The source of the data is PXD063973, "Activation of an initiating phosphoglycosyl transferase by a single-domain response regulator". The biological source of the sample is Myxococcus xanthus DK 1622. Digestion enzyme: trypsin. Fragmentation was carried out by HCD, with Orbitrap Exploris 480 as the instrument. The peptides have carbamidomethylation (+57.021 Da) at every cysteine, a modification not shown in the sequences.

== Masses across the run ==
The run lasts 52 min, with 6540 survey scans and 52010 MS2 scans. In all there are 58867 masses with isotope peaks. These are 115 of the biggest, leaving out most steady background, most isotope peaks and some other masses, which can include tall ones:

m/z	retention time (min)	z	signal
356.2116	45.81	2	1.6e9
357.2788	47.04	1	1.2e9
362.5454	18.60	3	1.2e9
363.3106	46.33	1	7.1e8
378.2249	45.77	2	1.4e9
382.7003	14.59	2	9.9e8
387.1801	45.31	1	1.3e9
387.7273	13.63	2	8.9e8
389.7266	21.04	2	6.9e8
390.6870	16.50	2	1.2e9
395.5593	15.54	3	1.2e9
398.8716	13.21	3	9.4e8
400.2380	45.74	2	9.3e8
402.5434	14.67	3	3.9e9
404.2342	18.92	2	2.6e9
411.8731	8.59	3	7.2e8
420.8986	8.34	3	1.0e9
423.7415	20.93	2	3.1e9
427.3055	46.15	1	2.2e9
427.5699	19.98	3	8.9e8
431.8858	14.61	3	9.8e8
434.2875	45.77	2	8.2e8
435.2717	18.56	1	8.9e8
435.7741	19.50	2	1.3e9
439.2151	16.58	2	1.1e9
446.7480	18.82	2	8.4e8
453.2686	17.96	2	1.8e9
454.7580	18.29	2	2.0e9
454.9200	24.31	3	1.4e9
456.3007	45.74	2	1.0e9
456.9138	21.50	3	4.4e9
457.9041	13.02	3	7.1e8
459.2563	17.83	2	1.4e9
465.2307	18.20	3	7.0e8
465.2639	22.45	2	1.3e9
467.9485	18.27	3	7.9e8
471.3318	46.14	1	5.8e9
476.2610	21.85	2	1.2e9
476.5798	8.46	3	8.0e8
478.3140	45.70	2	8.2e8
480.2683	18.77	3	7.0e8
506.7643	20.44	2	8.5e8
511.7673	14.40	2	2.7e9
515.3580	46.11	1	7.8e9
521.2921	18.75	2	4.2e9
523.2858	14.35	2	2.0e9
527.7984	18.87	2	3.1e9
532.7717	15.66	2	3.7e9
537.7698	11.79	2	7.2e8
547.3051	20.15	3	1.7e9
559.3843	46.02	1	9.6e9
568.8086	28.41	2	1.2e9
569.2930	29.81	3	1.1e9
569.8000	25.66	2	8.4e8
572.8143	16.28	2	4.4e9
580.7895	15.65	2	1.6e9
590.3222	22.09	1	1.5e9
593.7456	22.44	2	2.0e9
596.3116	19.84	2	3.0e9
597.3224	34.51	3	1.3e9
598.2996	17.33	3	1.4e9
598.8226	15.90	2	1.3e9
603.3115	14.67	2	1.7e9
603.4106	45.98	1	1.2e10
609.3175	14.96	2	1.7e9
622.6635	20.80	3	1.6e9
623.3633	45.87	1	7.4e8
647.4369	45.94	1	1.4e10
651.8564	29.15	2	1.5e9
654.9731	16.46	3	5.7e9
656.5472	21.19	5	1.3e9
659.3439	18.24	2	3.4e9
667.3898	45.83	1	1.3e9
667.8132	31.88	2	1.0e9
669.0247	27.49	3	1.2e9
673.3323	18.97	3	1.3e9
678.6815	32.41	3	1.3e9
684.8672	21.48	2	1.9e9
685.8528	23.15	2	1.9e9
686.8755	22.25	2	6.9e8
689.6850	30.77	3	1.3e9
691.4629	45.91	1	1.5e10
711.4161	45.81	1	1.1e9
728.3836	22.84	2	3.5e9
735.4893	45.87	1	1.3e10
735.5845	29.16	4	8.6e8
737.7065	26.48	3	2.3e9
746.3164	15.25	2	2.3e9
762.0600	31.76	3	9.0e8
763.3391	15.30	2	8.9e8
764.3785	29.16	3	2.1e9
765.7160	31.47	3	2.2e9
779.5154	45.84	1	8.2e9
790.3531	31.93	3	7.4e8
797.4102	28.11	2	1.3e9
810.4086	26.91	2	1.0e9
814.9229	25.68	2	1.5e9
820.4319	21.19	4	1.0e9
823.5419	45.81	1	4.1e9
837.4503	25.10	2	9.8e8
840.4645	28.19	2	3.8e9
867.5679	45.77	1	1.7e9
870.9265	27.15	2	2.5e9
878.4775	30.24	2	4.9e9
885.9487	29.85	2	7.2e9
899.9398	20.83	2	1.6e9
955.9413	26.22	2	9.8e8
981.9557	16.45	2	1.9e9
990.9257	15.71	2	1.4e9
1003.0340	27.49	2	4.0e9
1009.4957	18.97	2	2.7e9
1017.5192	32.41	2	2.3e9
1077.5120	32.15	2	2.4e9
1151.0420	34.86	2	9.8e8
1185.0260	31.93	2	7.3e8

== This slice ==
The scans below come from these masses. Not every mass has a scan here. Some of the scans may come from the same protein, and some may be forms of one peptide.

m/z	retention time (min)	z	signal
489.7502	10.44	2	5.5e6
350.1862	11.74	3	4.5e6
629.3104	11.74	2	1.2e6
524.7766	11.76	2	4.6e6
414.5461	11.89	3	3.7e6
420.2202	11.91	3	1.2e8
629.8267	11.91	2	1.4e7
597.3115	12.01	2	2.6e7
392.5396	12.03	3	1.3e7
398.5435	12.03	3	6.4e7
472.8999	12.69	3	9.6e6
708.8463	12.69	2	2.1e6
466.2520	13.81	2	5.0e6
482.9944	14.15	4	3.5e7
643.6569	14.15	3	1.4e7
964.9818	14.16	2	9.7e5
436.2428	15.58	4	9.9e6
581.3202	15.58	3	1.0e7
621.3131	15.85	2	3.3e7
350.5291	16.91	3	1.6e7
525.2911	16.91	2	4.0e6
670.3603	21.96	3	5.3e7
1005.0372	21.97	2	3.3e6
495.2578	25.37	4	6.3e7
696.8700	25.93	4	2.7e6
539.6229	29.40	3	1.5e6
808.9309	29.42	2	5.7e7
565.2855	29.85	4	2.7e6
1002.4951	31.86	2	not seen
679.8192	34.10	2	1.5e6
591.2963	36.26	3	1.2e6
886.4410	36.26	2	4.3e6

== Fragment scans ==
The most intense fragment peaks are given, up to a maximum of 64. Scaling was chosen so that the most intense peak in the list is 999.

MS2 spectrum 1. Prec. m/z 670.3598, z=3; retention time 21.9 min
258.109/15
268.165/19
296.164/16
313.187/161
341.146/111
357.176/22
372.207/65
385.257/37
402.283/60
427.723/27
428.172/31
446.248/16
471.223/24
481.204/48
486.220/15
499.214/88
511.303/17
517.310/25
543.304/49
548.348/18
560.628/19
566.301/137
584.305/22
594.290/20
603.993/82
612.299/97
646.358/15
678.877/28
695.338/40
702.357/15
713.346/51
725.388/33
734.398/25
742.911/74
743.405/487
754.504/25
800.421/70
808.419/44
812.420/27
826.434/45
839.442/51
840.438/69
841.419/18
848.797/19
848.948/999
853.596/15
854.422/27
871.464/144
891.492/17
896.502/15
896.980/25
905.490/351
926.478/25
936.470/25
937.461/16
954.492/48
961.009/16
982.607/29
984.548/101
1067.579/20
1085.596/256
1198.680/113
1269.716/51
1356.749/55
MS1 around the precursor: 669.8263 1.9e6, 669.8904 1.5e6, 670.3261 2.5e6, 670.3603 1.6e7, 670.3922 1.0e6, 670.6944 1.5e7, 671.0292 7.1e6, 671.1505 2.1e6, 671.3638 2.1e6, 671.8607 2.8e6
Fragment assignments:
296.164,b3-NH3
313.187,b3
341.146,internal PDQ
372.207,y6 2+
385.257,y3-NH3
402.283,y3
427.723,y7-NH3 2+
499.214,internal PDQSA
517.310,y4
543.304,y9 2+
566.301,y15 3+
603.993,y16 3+
612.299,internal PDQSAI
646.358,y5
678.877,y12 2+
725.388,y6-H2O
734.398,y13-NH3 2+
742.911,y13 2+
743.405,y6
800.421,y14 2+
840.438,y15-NH3 2+
848.948,y15 2+
871.464,y7
896.980,y16-NH3 2+
905.490,y16 2+
961.009,y17-NH3 2+
984.548,y8
1067.579,y9-H2O
1085.596,y9
1198.680,y10
1269.716,y11
1356.749,y12
ID: AQLPDQSAITLQPEDKVR - 99%
Protein: Biopolymer transport protein, ExbD/TolR family (MXAN_6861, Q1CX95)

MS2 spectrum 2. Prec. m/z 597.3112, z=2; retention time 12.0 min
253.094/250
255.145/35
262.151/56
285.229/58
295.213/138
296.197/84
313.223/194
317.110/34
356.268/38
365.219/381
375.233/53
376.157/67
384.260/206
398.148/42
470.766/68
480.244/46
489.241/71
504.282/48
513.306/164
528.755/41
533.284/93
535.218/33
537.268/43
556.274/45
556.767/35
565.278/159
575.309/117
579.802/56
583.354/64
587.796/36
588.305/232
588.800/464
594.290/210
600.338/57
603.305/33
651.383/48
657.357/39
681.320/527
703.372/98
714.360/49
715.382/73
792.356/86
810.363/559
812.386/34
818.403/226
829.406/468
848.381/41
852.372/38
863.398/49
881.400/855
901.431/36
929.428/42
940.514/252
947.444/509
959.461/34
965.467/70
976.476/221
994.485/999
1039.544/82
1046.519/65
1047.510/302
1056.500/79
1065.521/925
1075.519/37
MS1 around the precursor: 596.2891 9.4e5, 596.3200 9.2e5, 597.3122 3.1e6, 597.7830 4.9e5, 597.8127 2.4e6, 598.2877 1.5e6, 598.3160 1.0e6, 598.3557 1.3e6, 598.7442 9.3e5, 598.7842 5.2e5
Fragment assignments:
285.229,a3
295.213,b3-H2O
296.197,b3-NH3
313.223,b3
317.110,internal SGGD
356.268,a4
365.219,y3
384.260,b4
480.244,y4
513.306,b5
537.268,y5
588.305,precursor-H2O 2+
588.800,precursor-NH3 2+
594.290,y6
600.338,b6
657.357,b7
681.320,y7
792.356,y8-H2O
810.363,y8
812.386,b9-NH3
829.406,b9
863.398,y9-H2O
881.400,y9
976.476,b10
994.485,y10
1047.510,b11
1065.521,y11
ID: KALAESGGDFAK - 99%
Protein: Elongation factor Ts (tsf, Q1D1I0)
Likely also present: M[Oxidation]VEDQAELSR (2+, m/z 597.28): y2 262.151, y3 375.233, y4 504.282, y6 703.372, y7 818.403, y8 947.444, y9 1046.519

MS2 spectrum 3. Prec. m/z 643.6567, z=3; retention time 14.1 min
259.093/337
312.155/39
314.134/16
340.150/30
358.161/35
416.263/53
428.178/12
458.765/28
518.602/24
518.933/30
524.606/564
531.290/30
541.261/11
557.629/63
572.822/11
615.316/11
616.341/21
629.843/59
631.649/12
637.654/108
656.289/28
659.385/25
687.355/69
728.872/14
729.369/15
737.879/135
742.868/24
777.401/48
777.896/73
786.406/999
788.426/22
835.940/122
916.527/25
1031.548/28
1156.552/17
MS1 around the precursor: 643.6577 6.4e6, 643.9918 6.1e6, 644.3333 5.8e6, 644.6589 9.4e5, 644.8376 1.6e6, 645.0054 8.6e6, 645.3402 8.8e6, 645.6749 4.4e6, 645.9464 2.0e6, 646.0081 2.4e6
Fragment assignments:
259.093,b2
314.134,internal PTD
340.150,b3-H2O
358.161,b3
416.263,y3
428.178,internal PTDN
458.765,y7 2+
524.606,y13 3+
531.290,y4
541.261,internal PTDNL
557.629,y14 3+
572.822,y9 2+
629.843,y10 2+
637.654,precursor-H2O 3+
656.289,internal PTDNLD
659.385,y5
687.355,y11 2+
728.872,y12-H2O 2+
729.369,y12-NH3 2+
737.879,y12 2+
777.401,y13-H2O 2+
777.896,y13-NH3 2+
786.406,y13 2+
788.426,y6
835.940,y14 2+
916.527,y7
1031.548,y8
ID: EEVPTDNLDKEKDIQR - 99%
Protein: Elongation factor Ts (tsf, Q1D1I0)

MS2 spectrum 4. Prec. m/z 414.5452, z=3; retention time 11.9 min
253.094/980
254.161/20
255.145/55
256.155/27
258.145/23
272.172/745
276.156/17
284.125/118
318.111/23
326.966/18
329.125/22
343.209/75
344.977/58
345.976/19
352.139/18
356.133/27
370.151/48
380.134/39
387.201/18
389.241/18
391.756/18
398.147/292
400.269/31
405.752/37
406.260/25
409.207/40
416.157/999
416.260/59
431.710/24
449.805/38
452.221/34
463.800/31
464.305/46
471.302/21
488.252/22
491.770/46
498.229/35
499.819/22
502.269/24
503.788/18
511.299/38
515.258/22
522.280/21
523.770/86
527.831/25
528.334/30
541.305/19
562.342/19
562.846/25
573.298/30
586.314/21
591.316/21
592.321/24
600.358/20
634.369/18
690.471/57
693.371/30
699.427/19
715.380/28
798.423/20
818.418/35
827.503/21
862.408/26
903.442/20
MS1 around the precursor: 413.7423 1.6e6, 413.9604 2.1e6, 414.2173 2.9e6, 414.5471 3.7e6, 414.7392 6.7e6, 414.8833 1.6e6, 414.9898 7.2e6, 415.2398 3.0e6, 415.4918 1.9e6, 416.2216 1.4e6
Fragment assignments:
258.145,y2-H2O
276.156,y2
389.241,y3
409.207,y7 2+
502.269,y4-H2O
573.298,y5-H2O
591.316,y5
ID: [Gln->pyro-Glu]-QQGKPEAMLEK - 90%
Protein: Elongation factor Ts (tsf, Q1D1I0)

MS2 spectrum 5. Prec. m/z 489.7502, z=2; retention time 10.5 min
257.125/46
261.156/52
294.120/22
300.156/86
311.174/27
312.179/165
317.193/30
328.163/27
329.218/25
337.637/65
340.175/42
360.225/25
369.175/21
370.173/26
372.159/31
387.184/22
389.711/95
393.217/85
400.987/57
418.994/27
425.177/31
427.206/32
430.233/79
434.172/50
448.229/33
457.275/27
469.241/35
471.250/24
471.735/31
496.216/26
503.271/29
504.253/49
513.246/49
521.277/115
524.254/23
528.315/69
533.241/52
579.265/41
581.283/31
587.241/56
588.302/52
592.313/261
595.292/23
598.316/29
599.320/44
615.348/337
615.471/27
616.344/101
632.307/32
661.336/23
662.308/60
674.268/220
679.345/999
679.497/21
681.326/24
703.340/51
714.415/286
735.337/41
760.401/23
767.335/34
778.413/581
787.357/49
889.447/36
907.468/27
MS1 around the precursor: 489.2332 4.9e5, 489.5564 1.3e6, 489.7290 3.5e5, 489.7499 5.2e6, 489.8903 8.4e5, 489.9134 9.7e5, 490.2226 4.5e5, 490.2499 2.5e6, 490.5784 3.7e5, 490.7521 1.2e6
Fragment assignments:
300.156,b3
329.218,y3-CH4SO
340.175,y6 2+
369.175,b4-H2O
387.184,b4
389.711,y7 2+
393.217,y3
434.172,internal SAQM[Oxidation]
457.275,y4-CH4SO
504.253,y4-NH3
521.277,y4
528.315,y5-CH4SO
592.313,y5
615.348,y6-CH4SO
661.336,y6-H2O
679.345,y6
714.415,y7-CH4SO
760.401,y7-H2O
778.413,y7
889.447,y8-H2O
ID: AEVSAQM[Oxidation]VK - 99%
Protein: Elongation factor Ts (tsf, Q1D1I0)
Likely also present: KM[Oxidation]MTATLSCDHR (3+, m/z 489.56): y2 312.179, y3 427.206, b5 579.265, y4 587.241, y5 674.268, y6 787.357

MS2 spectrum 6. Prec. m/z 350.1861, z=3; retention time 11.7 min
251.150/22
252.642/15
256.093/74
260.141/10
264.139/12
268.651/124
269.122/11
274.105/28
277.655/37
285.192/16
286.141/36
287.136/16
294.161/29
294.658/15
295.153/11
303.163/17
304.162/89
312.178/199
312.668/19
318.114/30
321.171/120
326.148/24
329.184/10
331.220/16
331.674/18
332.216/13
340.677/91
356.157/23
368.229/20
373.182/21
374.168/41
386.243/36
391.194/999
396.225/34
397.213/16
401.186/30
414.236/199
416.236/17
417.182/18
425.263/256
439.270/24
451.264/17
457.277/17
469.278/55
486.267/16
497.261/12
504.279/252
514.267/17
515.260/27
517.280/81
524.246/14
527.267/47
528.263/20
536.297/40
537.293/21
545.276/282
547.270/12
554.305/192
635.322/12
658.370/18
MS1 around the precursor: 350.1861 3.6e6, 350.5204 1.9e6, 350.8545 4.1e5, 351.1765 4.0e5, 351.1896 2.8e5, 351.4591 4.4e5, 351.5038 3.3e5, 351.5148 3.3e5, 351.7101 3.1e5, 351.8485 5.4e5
Fragment assignments:
252.642,y4 2+
264.139,b5-H2O 2+
285.192,b3
286.141,internal VGE
287.136,y2-NH3
304.162,y2
318.114,internal GEM
321.171,b6-NH3 2+
373.182,y3-H2O
374.168,y3-NH3
386.243,a4
391.194,y3
396.225,b4-H2O
397.213,b4-NH3
414.236,b4
417.182,internal VGEM
486.267,y4-H2O
504.279,y4
517.280,a5
527.267,b5-H2O
545.276,b5
635.322,y5
ID: KVGEMISER - 99%
Protein: Elongation factor Ts (tsf, Q1D1I0)

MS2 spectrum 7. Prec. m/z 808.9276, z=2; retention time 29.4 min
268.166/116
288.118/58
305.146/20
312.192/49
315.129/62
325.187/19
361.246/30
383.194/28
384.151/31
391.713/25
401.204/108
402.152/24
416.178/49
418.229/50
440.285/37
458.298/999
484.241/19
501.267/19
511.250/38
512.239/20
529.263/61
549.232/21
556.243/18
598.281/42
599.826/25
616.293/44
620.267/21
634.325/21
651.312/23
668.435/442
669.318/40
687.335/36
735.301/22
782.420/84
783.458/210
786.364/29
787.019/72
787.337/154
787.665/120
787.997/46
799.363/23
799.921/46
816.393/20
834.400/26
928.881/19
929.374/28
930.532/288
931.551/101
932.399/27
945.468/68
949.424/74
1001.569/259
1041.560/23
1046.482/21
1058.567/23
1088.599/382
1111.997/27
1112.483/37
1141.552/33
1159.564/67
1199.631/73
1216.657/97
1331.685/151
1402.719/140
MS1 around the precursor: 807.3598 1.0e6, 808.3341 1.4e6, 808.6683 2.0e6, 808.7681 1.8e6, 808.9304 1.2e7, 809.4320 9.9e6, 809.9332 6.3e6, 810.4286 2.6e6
Fragment assignments:
268.166,b3-H2O
288.118,internal TAD
312.192,internal PLT
315.129,internal ADQ
361.246,y3
383.194,b4-H2O
401.204,b4
416.178,internal TADQ
440.285,y4-H2O
458.298,y4
501.267,a5
511.250,b5-H2O
512.239,b5-NH3
529.263,b5
598.281,b6-H2O
599.826,y11-H2O 2+
616.293,b6
668.435,y6
669.318,b7-H2O
687.335,b7
783.458,y7
799.921,precursor-H2O 2+
816.393,b8-H2O
834.400,b8
930.532,y8
932.399,b9-NH3
949.424,b9
1001.569,y9
1046.482,b10
1088.599,y10
1141.552,b11-H2O
1159.564,b11
1199.631,y11-NH3
1216.657,y11
1331.685,y12
1402.719,y13
ID: LTADQSAFDPIPLTK - 99%
Protein: Biopolymer transport protein, ExbD/TolR family (MXAN_6861, Q1CX95)

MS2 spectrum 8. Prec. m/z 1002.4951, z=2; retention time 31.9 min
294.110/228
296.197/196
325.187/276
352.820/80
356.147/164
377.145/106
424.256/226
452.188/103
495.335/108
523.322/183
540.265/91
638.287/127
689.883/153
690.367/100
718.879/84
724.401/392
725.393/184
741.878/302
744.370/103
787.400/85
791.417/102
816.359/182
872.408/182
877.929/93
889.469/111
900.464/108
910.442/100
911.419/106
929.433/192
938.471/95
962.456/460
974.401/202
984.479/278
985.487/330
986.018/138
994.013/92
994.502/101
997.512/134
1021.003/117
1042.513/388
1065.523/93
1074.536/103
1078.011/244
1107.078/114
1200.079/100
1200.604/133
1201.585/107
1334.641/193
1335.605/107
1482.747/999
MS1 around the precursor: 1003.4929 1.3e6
Fragment assignments:
294.110,y3
325.187,internal PQV
377.145,internal SAAM[Oxidation]
452.188,y5
638.287,y7
744.370,b6
872.408,b8
911.419,b9-H2O
929.433,b9
962.456,y10
1042.513,b10
ID: IIDECIGAGLPQVSVSAAM[Oxidation]G - 90%
Protein: Biopolymer transport protein, ExbD/TolR family (MXAN_6861, Q1CX95)

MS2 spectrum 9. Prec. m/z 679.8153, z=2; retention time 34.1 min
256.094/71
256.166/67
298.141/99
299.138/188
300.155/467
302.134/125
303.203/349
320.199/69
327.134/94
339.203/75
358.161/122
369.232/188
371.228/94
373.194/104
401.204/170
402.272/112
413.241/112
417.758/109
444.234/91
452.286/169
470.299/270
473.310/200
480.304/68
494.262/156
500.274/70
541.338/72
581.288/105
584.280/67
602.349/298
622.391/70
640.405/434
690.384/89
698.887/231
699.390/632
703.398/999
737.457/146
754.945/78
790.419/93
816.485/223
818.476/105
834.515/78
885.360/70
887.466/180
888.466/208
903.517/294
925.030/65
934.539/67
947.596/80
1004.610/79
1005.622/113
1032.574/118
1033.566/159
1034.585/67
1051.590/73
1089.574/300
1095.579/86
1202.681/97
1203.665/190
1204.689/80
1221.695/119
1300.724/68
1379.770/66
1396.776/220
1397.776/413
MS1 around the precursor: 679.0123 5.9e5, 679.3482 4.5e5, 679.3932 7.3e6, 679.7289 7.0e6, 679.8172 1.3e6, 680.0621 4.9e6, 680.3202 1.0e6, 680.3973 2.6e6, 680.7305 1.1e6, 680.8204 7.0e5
Fragment assignments:
299.138,a2
327.134,b2
358.161,y3-NH3
ID: YYEGVCLVDQL - 45%; none of these - 55%
Protein: Elongation factor Ts (tsf, Q1D1I0), if the peptide is right

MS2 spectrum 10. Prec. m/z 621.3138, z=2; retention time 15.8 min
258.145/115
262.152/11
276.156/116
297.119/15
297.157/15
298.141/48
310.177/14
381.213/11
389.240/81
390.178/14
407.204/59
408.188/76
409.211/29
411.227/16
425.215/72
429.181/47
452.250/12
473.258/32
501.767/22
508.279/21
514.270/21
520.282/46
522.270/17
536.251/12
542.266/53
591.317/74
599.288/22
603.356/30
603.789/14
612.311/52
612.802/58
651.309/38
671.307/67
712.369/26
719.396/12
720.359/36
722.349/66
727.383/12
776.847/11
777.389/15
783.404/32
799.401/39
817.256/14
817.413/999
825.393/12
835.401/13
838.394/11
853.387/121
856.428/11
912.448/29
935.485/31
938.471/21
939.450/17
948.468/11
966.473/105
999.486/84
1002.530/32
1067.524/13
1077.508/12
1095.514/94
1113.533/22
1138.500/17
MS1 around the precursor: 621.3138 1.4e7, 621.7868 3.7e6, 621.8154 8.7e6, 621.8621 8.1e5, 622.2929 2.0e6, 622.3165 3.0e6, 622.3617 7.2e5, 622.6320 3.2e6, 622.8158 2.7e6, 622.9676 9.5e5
Same neutral mass as scan 4, in a different charge state, but 4 min later. The peaks in common include scan 4's y2, y3, y5 and y7 2+.
Fragment assignments:
258.145,y2-H2O
276.156,y2
297.119,b3
298.141,internal PEA
389.240,y3
407.204,b4-H2O
408.188,b4-NH3
409.211,y7 2+
425.215,b4
429.181,internal PEAM
473.258,y8 2+
501.767,y9 2+
520.282,y4
522.270,b5
542.266,internal PEAML
591.317,y5
612.311,precursor-H2O 2+
612.802,precursor-NH3 2+
651.309,b6
671.307,internal PEAMLE
720.359,y6
722.349,b7
799.401,y7-H2O
817.413,y7
825.393,a8
853.387,b8
938.471,a9
948.468,b9-H2O
966.473,b9
1002.530,y9
1067.524,a10
1077.508,b10-H2O
1095.514,b10
ID: [Gln->pyro-Glu]-QQGKPEAMLEK - 99%
Protein: Elongation factor Ts (tsf, Q1D1I0)
Likely also present: NESEALM[Oxidation]AAYK (2+, m/z 621.79): y2 310.177, y3 381.213, y4 452.250, y5 599.288, y6 712.369, y7 783.404, y8 912.448, y9 999.486

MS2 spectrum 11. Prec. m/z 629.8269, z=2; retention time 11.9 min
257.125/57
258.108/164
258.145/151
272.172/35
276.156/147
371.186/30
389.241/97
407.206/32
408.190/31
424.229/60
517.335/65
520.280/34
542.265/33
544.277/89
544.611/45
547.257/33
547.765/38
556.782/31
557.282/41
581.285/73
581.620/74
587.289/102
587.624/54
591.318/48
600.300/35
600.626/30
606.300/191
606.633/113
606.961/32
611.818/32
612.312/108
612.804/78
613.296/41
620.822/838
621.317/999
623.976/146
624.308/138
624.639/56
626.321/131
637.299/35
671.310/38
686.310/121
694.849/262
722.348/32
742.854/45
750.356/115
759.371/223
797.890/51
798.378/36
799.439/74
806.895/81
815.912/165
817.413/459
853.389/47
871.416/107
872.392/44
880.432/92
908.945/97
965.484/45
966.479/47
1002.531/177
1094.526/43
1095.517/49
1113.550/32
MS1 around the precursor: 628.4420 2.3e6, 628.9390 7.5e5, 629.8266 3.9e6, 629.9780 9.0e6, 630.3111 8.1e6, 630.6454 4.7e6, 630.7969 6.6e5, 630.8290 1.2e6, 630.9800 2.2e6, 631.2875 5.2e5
Against scan 4, the neutral mass is about 17.03 Da heavier. The peaks in common include that scan's y2, y3 and y5.
Fragment assignments:
257.125,b2
258.145,y2-H2O
276.156,y2
389.241,y3
424.229,b4-H2O
520.280,y4
542.265,internal PEAML
547.765,b10-H2O 2+
557.282,y10-NH3 2+
591.318,y5
620.822,precursor-H2O 2+
621.317,precursor-NH3 2+
671.310,internal PEAMLE
722.348,b7-NH3
817.413,y7
853.389,b8-NH3
965.484,b9-H2O
966.479,b9-NH3
1002.531,y9
1094.526,b10-H2O
1095.517,b10-NH3
ID: QQGKPEAMLEK - 99%
Protein: Elongation factor Ts (tsf, Q1D1I0)

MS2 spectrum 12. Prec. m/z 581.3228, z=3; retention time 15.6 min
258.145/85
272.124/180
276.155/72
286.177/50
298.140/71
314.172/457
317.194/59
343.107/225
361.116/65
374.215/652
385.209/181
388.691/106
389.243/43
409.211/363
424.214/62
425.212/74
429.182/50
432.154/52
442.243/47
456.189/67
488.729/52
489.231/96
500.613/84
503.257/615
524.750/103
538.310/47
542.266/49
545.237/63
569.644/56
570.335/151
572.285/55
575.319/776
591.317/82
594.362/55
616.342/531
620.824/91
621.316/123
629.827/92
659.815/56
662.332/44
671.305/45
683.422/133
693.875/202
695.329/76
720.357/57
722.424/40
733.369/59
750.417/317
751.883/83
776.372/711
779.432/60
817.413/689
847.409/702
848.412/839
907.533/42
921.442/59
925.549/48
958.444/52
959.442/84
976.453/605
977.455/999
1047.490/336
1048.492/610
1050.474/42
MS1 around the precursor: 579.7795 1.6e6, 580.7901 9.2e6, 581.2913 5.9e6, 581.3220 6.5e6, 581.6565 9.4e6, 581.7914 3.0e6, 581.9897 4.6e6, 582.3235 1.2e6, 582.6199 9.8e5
Fragment assignments:
258.145,y2-H2O
276.155,y2
298.140,internal PEA
389.243,y3
409.211,y7 2+
429.182,internal PEAM
442.243,internal KQQG
500.613,y13 3+
503.257,y4-NH3
538.310,y14 3+
542.266,internal PEAML
575.319,precursor-H2O 3+
591.317,y5
594.362,b5-H2O
620.824,y11-H2O 2+
621.316,y11-NH3 2+
629.827,y11 2+
671.305,internal PEAMLE
693.875,y12 2+
720.357,y6
722.424,b6-H2O
750.417,y13 2+
817.413,y7
907.533,b8-H2O
925.549,b8
ID: EILKQQGKPEAMLEK - 50%; ELLKQQGKPEAMLEK - 50%
I/L variants: identical fragment masses.
Protein: Elongation factor Ts (tsf, Q1D1I0)
Likely also present: IAEACLEGAAR (2+, m/z 580.79): b3 314.172, y3 317.194, y4 374.215, b4 385.209, b5 545.237, y6 616.342, y7 776.372, y8 847.409, y9 976.453, y10 1047.490

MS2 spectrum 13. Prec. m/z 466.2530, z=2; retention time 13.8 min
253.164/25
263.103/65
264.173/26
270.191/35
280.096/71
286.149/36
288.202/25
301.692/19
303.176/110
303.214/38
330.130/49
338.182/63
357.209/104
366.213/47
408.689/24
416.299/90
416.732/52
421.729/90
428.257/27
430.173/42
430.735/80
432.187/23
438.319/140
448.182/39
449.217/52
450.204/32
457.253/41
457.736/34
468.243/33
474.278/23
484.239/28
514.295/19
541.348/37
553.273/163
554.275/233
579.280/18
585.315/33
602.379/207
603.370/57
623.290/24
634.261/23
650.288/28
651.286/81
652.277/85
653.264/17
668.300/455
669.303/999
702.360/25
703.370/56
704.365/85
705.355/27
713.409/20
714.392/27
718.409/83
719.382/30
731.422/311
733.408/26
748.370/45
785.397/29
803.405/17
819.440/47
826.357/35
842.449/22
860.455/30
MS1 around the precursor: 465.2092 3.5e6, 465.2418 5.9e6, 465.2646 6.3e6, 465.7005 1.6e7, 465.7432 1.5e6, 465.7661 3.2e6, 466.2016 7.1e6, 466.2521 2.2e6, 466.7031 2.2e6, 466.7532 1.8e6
Fragment assignments:
301.692,y4 2+
303.214,y2
330.130,b3
357.209,y5-H2O 2+
366.213,y5 2+
416.299,y3
421.729,y6-H2O 2+
430.735,y6 2+
457.253,precursor-H2O 2+
457.736,precursor-NH3 2+
585.315,internal EWLR
602.379,y4
713.409,y5-H2O
714.392,y5-NH3
731.422,y5
785.397,b6
842.449,y6-H2O
ID: AEEWLRK - 99%
Protein: Elongation factor Ts (tsf, Q1D1I0)

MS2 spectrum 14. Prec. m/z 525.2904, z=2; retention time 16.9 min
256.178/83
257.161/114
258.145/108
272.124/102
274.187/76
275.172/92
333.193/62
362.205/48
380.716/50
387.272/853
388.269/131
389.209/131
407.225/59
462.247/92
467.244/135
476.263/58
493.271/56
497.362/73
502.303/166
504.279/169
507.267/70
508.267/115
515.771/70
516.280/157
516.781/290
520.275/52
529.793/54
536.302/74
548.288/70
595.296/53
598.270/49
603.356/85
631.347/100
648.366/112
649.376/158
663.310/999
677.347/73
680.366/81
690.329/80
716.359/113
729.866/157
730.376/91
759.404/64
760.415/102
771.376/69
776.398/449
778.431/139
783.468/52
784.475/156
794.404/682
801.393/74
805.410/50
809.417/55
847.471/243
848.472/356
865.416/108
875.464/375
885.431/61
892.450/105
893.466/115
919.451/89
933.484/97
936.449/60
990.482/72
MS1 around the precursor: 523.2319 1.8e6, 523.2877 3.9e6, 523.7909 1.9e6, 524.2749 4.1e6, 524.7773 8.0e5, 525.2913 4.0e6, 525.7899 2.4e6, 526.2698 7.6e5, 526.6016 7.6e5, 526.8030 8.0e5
Fragment assignments:
256.178,b2
257.161,y2-NH3
274.187,y2
387.272,y3
467.244,y7-NH3 2+
502.303,y4
516.280,precursor-H2O 2+
516.781,precursor-NH3 2+
548.288,b4
631.347,y5
663.310,b5
776.398,b6
794.404,y6
847.471,a7
875.464,b7
933.484,y7-NH3
ID: VRYEDLVR - 99%
Protein: Biopolymer transport protein, ExbD/TolR family (MXAN_6861, Q1CX95)

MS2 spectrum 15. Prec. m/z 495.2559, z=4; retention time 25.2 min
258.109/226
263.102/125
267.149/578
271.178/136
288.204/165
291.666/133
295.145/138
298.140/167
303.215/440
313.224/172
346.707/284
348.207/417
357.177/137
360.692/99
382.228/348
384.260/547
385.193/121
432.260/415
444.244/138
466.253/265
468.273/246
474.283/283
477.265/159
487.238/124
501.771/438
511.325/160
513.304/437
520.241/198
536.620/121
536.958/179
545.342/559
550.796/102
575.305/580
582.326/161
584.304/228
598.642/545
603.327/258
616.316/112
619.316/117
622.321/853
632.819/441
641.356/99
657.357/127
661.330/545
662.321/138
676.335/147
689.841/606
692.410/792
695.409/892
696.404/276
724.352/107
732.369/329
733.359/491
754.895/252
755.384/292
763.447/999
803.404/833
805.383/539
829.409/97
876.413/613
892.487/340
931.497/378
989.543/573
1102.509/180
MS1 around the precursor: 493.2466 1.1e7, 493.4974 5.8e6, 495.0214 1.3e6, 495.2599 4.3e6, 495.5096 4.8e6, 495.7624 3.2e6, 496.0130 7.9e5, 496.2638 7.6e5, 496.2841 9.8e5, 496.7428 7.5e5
Against scan 2, this peptide measures about 784.39 Da heavier. Shared peaks include that scan's b3, b4, b5, b7 and b9.
Fragment assignments:
271.178,y2-NH3
288.204,y2
291.666,b6-H2O 2+
313.224,b3
384.260,b4
466.253,y7 2+
474.283,y3
501.771,y8 2+
513.304,b5
575.305,y9 2+
582.326,b6-H2O
603.327,y4
632.819,y10 2+
657.357,b7
661.330,y11 2+
689.841,y12 2+
724.352,y13-H2O 2+
732.369,y5
733.359,y13 2+
803.404,y6
829.409,b9
931.497,y7
ID: KALAESGGDFAKAEEWLR - 99%
Protein: Elongation factor Ts (tsf, Q1D1I0)

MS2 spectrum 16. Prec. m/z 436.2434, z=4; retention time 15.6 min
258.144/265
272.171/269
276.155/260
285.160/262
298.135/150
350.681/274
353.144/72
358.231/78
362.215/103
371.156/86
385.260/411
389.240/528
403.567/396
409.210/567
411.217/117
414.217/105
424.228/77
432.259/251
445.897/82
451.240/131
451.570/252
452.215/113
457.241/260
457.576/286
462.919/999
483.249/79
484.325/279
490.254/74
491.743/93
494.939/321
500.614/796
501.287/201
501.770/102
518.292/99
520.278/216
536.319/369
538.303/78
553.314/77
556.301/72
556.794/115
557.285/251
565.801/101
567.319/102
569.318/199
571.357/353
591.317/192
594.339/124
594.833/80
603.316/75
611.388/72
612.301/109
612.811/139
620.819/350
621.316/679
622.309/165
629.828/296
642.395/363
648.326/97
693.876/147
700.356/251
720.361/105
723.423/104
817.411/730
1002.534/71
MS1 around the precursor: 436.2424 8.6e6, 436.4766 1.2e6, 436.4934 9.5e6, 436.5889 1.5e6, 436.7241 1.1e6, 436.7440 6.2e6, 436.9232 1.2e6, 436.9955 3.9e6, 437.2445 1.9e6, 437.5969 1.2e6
Fragment assignments:
258.144,y2-H2O
276.155,y2
389.240,y3
409.210,y7 2+
462.919,y12 3+
500.614,y13 3+
501.770,y9 2+
520.278,y4
538.303,y14 3+
556.794,y10-H2O 2+
557.285,y10-NH3 2+
565.801,y10 2+
567.319,b10-H2O 2+
591.317,y5
620.819,y11-H2O 2+
621.316,y11-NH3 2+
629.828,y11 2+
693.876,y12 2+
720.361,y6
817.411,y7
1002.534,y9
ID: EILKQQGKPEAMLEK - 50%; ELLKQQGKPEAMLEK - 50%
I/L variants: identical fragment masses.
Protein: Elongation factor Ts (tsf, Q1D1I0)

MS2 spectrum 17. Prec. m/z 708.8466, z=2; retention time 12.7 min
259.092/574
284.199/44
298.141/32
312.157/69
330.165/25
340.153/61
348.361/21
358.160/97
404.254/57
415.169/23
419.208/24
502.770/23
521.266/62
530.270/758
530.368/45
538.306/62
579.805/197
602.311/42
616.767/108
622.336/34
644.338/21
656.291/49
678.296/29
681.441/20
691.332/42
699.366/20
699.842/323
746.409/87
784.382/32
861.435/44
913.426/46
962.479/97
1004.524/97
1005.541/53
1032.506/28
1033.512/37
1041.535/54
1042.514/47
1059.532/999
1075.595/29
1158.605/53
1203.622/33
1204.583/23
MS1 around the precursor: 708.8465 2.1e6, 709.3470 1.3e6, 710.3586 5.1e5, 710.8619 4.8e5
Compared with scan 3, the neutral mass is about 512.27 Da lighter. The peaks in common include that scan's b2 and b3. Moved by the same mass, divided by the ion's charge: scan 3's y7 to 404.254 (y3 here), y13 2+ to 530.270 (y9 2+ here), y14 2+ to 579.805 (y10 2+ here).
Fragment assignments:
259.092,b2
330.165,a3
340.153,b3-H2O
358.160,b3
404.254,y3
521.266,y9-H2O 2+
530.270,y9 2+
579.805,y10 2+
656.291,internal PTDNLD
699.842,precursor-H2O 2+
746.409,y6
861.435,y7
962.479,y8
1041.535,y9-H2O
1042.514,y9-NH3
1059.532,y9
1158.605,y10
ID: EEVPTDNLDKEK - 99%
Protein: Elongation factor Ts (tsf, Q1D1I0)

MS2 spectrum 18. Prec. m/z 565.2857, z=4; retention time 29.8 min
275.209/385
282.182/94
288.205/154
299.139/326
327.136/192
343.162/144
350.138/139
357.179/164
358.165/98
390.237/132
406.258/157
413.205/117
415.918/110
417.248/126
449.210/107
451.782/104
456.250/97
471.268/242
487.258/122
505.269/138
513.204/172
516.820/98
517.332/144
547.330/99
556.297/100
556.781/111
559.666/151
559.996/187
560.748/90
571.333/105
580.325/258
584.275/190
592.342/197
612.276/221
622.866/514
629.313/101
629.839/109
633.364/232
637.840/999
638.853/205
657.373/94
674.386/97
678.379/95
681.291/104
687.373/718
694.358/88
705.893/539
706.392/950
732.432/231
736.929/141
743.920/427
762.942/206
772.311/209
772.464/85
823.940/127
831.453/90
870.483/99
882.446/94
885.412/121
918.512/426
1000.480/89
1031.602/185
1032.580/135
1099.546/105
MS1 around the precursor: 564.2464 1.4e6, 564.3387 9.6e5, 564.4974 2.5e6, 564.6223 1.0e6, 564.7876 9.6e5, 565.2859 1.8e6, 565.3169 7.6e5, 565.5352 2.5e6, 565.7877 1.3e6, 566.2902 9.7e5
Fragment assignments:
275.209,y2
299.139,a2
327.136,b2
343.162,internal VDQ
350.138,internal YEG
357.179,internal DQL
390.237,y3
449.210,internal YEGV
456.250,internal LVDQ
487.258,y4-H2O
505.269,y4
513.204,b4
571.333,y9-H2O 2+
580.325,y9 2+
584.275,a5
612.276,b5
633.364,y5
637.840,y10 2+
678.379,y11-H2O 2+
687.373,y11 2+
732.432,y6
743.920,y12 2+
772.311,b6
823.940,y13 2+
918.512,y7
1031.602,y8
ID: YYEGVCLVDQLWVKDDKK - 99%
Protein: Elongation factor Ts (tsf, Q1D1I0)

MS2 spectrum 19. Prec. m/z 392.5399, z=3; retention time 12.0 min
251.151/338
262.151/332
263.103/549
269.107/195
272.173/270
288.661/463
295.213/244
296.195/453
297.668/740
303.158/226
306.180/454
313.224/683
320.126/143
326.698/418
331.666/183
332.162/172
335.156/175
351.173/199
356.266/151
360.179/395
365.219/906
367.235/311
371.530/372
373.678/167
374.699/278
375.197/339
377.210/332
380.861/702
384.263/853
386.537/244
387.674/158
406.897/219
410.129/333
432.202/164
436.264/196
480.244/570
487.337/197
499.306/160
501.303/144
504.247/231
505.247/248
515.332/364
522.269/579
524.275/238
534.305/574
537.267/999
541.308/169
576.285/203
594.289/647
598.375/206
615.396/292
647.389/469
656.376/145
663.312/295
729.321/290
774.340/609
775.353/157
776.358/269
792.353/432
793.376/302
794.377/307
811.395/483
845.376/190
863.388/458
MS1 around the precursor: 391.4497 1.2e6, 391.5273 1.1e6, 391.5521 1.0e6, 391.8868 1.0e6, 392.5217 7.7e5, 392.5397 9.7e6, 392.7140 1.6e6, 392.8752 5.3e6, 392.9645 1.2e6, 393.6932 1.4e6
Relative to scan 2, the neutral mass is about 18.01 Da lighter. Shared peaks include that scan's b3, b4, y3, y4, y5 and y6. Moved by the same mass: scan 2's b9 to 811.395, y7 to 663.312, y8 to 792.353, y9 to 863.388.
Fragment assignments:
263.103,internal DF
295.213,b3-H2O
296.195,b3-NH3
313.224,b3
320.126,internal GDF
332.162,y7 2+
356.266,a4
365.219,y3
367.235,b4-NH3
384.263,b4
386.537,precursor-H2O 3+
387.674,y8-H2O 2+
432.202,y9 2+
480.244,y4
537.267,y5
576.285,y6-H2O
594.289,y6
663.312,y7
774.340,y8-H2O
792.353,y8
793.376,b9-H2O
794.377,b9-NH3
811.395,b9
845.376,y9-H2O
863.388,y9
ID: KALAES[Dehydrated]GGDFAK - 80%; KALAE[Dehydrated]SGGDFAK - 10%
Same sequence; the site is what is uncertain.
Protein: Elongation factor Ts (tsf, Q1D1I0)

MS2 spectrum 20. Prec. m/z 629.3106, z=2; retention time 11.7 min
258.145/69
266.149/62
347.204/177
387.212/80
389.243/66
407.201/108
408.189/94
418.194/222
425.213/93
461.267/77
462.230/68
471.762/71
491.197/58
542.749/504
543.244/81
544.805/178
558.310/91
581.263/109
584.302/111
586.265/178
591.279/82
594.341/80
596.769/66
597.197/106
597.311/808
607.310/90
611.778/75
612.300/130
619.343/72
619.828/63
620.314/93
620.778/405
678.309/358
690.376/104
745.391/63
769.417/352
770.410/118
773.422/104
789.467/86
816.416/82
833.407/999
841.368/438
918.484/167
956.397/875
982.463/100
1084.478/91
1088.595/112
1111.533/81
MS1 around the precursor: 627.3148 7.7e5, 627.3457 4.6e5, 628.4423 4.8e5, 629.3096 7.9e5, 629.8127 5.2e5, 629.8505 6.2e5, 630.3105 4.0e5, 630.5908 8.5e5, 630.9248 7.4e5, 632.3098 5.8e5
Compared with scan 10, the neutral mass is about 15.99 Da heavier. Recurring here: that scan's b4. Moved by the same mass: that scan's b9 to 982.463, y5 to 607.310, y7 to 833.407.
Fragment assignments:
258.145,y2-H2O
407.201,b4-H2O
408.189,b4-NH3
425.213,b4
597.311,precursor-CH4SO 2+
607.310,y5
833.407,y7
982.463,b9
ID: [Gln->pyro-Glu]-QQGKPEAM[Oxidation]LEK - 90%
Protein: Elongation factor Ts (tsf, Q1D1I0)
Likely also present: AVAVEVAGGKTEK (2+, m/z 629.85): y6 619.343, y7 690.376, y9 918.484, y11 1088.595

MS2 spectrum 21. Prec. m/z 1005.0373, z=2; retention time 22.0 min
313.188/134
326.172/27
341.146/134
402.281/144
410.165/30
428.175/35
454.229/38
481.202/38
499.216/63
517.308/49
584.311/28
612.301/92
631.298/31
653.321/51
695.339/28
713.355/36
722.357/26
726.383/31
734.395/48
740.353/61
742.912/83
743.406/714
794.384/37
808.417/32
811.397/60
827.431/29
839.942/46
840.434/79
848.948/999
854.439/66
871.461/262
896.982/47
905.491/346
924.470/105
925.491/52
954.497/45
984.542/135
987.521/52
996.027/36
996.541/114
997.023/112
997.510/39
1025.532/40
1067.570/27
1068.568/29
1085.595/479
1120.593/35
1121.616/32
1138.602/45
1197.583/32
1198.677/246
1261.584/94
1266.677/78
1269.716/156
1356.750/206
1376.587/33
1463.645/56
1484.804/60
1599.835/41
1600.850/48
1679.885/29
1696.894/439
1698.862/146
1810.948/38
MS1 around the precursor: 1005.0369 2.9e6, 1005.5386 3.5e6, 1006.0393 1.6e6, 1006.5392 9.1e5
Same neutral mass as scan 1, at another charge and at about the same time. Shared peaks include scan 1's y8, y9, y10, y11, y12, y13 2+, y15 2+ and y16 2+.
Fragment assignments:
313.188,b3
326.172,internal LPD
341.146,internal PDQ
402.281,y3
428.175,internal PDQS
454.229,internal QLPD
499.216,internal PDQSA
517.308,y4
612.301,internal PDQSAI
653.321,b6
722.357,b7-H2O
726.383,y6-NH3
734.395,y13-NH3 2+
740.353,b7
742.912,y13 2+
743.406,y6
811.397,b8
839.942,y15-H2O 2+
840.434,y15-NH3 2+
848.948,y15 2+
854.439,y7-NH3
871.461,y7
896.982,y16-NH3 2+
905.491,y16 2+
924.470,b9
984.542,y8
996.027,precursor-H2O 2+
996.541,precursor-NH3 2+
1025.532,b10
1067.570,y9-H2O
1068.568,y9-NH3
1085.595,y9
1120.593,b11-H2O
1138.602,b11
1198.677,y10
1266.677,b12
1269.716,y11
1356.750,y12
1484.804,y13
1599.835,y14
1600.850,y14 13C
1679.885,y15-NH3
1696.894,y15
ID: AQLPDQSAITLQPEDKVR - 99%
Protein: Biopolymer transport protein, ExbD/TolR family (MXAN_6861, Q1CX95)

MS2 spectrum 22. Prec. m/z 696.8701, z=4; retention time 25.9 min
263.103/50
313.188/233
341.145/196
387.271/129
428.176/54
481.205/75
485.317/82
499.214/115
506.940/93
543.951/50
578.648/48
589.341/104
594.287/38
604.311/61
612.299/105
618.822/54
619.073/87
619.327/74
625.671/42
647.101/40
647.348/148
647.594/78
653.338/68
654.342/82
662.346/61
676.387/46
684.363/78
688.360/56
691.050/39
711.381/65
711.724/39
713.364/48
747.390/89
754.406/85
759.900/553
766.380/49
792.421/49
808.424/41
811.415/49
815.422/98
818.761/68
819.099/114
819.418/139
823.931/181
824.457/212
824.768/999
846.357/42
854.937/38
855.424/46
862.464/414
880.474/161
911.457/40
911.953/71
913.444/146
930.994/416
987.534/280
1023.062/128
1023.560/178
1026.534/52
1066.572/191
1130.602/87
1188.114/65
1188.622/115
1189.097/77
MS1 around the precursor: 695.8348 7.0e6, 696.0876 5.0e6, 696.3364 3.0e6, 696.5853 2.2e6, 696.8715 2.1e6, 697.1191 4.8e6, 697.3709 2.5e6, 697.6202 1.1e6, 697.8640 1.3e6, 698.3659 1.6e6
Compared with scan 1, this peptide measures about 775.39 Da heavier. Shared peaks include scan 1's b3. Moved by the same mass, divided by the ion's charge: that scan's y6 2+ to 759.900 (y12 2+ here), y9 2+ to 930.994 (y15 2+ here), y12 2+ to 1066.572 (y18 2+ here), y13 2+ to 1130.602 (y19 2+ here), y14 2+ to 1188.114 (y20 2+ here).
Fragment assignments:
313.188,b3
341.145,internal PDQ
387.271,y3
428.176,internal PDQS
499.214,internal PDQSA
506.940,y12 3+
589.341,y9 2+
612.299,internal PDQSAI
618.822,y21 4+
619.073,y21 4+ 13C
619.327,y21 4+ 13C2
647.101,y22 4+
653.338,b6
711.381,y11 2+
759.900,y12 2+
792.421,y20 3+
815.422,y13-NH3 2+
823.931,y13 2+
824.768,y21 3+
862.464,y22 3+
880.474,y14 2+
930.994,y15 2+
987.534,y16 2+
1023.062,y17 2+
1023.560,y17 2+ 13C
1066.572,y18 2+
1130.602,y19 2+
1188.114,y20 2+
1188.622,y20 2+ 13C
ID: AQLPDQSAITLQPEDKVRYEDLVR - 99%
Protein: Biopolymer transport protein, ExbD/TolR family (MXAN_6861, Q1CX95)

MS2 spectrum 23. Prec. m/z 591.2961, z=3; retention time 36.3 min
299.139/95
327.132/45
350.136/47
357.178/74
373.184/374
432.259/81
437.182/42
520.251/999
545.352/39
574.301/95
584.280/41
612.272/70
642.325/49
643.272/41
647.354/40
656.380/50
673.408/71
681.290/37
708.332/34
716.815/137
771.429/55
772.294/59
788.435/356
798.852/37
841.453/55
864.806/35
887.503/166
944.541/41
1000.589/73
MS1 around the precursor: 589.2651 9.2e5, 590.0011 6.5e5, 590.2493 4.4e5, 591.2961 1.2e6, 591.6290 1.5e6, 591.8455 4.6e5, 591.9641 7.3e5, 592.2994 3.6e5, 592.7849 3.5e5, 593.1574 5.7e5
Against scan 18, this peptide measures about 486.25 Da lighter. The peaks in common include scan 18's b2, b5 and b6. Moved by the same mass: that scan's y7 to 432.259 (y3 here), y8 to 545.352 (y4 here).
Fragment assignments:
299.139,a2
327.132,b2
350.136,internal YEG
357.178,internal DQL
432.259,y3
545.352,y4
612.272,b5
656.380,y5-NH3
673.408,y5
772.294,b6
788.435,y6
887.503,y7
1000.589,y8
ID: YYEGVCLVDQLWVK - 99%
Protein: Elongation factor Ts (tsf, Q1D1I0)

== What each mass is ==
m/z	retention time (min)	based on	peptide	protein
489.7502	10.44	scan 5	AEVSAQM[Oxidation]VK	tsf
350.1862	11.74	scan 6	KVGEMISER	tsf
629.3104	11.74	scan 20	[Gln->pyro-Glu]-QQGKPEAM[Oxidation]LEK	tsf
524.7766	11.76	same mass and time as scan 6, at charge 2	KVGEMISER	tsf
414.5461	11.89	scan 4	[Gln->pyro-Glu]-QQGKPEAMLEK	tsf
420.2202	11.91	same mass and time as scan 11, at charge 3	QQGKPEAMLEK	tsf
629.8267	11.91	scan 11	QQGKPEAMLEK	tsf
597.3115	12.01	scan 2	KALAESGGDFAK	tsf
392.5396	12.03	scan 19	KALAES[Dehydrated]GGDFAK (site uncertain)	tsf
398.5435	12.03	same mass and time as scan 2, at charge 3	KALAESGGDFAK	tsf
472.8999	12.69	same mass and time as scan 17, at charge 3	EEVPTDNLDKEK	tsf
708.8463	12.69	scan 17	EEVPTDNLDKEK	tsf
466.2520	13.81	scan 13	AEEWLRK	tsf
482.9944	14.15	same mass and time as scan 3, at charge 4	EEVPTDNLDKEKDIQR	tsf
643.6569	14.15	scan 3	EEVPTDNLDKEKDIQR	tsf
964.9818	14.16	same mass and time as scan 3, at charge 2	EEVPTDNLDKEKDIQR	tsf
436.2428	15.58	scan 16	EILKQQGKPEAMLEK (I or L uncertain)	tsf
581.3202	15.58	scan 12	EILKQQGKPEAMLEK (I or L uncertain)	tsf
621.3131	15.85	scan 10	[Gln->pyro-Glu]-QQGKPEAMLEK	tsf
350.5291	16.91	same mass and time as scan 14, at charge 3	VRYEDLVR	Biopolymer transport protein, ExbD/TolR family (Q1CX95)
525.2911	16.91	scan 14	VRYEDLVR	Biopolymer transport protein, ExbD/TolR family (Q1CX95)
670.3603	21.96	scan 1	AQLPDQSAITLQPEDKVR	Biopolymer transport protein, ExbD/TolR family (Q1CX95)
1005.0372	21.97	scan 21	AQLPDQSAITLQPEDKVR	Biopolymer transport protein, ExbD/TolR family (Q1CX95)
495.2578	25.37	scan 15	KALAESGGDFAKAEEWLR	tsf
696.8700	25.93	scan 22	AQLPDQSAITLQPEDKVRYEDLVR	Biopolymer transport protein, ExbD/TolR family (Q1CX95)
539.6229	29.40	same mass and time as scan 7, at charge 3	LTADQSAFDPIPLTK	Biopolymer transport protein, ExbD/TolR family (Q1CX95)
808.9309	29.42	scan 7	LTADQSAFDPIPLTK	Biopolymer transport protein, ExbD/TolR family (Q1CX95)
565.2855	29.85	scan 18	YYEGVCLVDQLWVKDDKK	tsf
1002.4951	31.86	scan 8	IIDECIGAGLPQVSVSAAM[Oxidation]G	Biopolymer transport protein, ExbD/TolR family (Q1CX95)
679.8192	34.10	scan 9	YYEGVCLVDQL (only a guess)	tsf, if the peptide is right
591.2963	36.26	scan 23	YYEGVCLVDQLWVK	tsf
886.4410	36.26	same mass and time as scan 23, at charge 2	YYEGVCLVDQLWVK	tsf

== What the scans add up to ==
- Scans 1, 7, 8, 14, 21 and 22: 5 peptides of Biopolymer transport protein, ExbD/TolR family (MXAN_6861, Q1CX95). These scans cover residues 85-99 and 119-162 of its 162 residues.
- Scans 2, 3, 4, 5, 6, 10, 11, 12, 13, 15, 16, 17, 18, 19, 20 and 23: 11 peptides of Elongation factor Ts (tsf, Q1D1I0). These scans cover residues 2-10, 25-43, 112-142 and 151-177 of its 217 residues. Scan 9 may belong here too.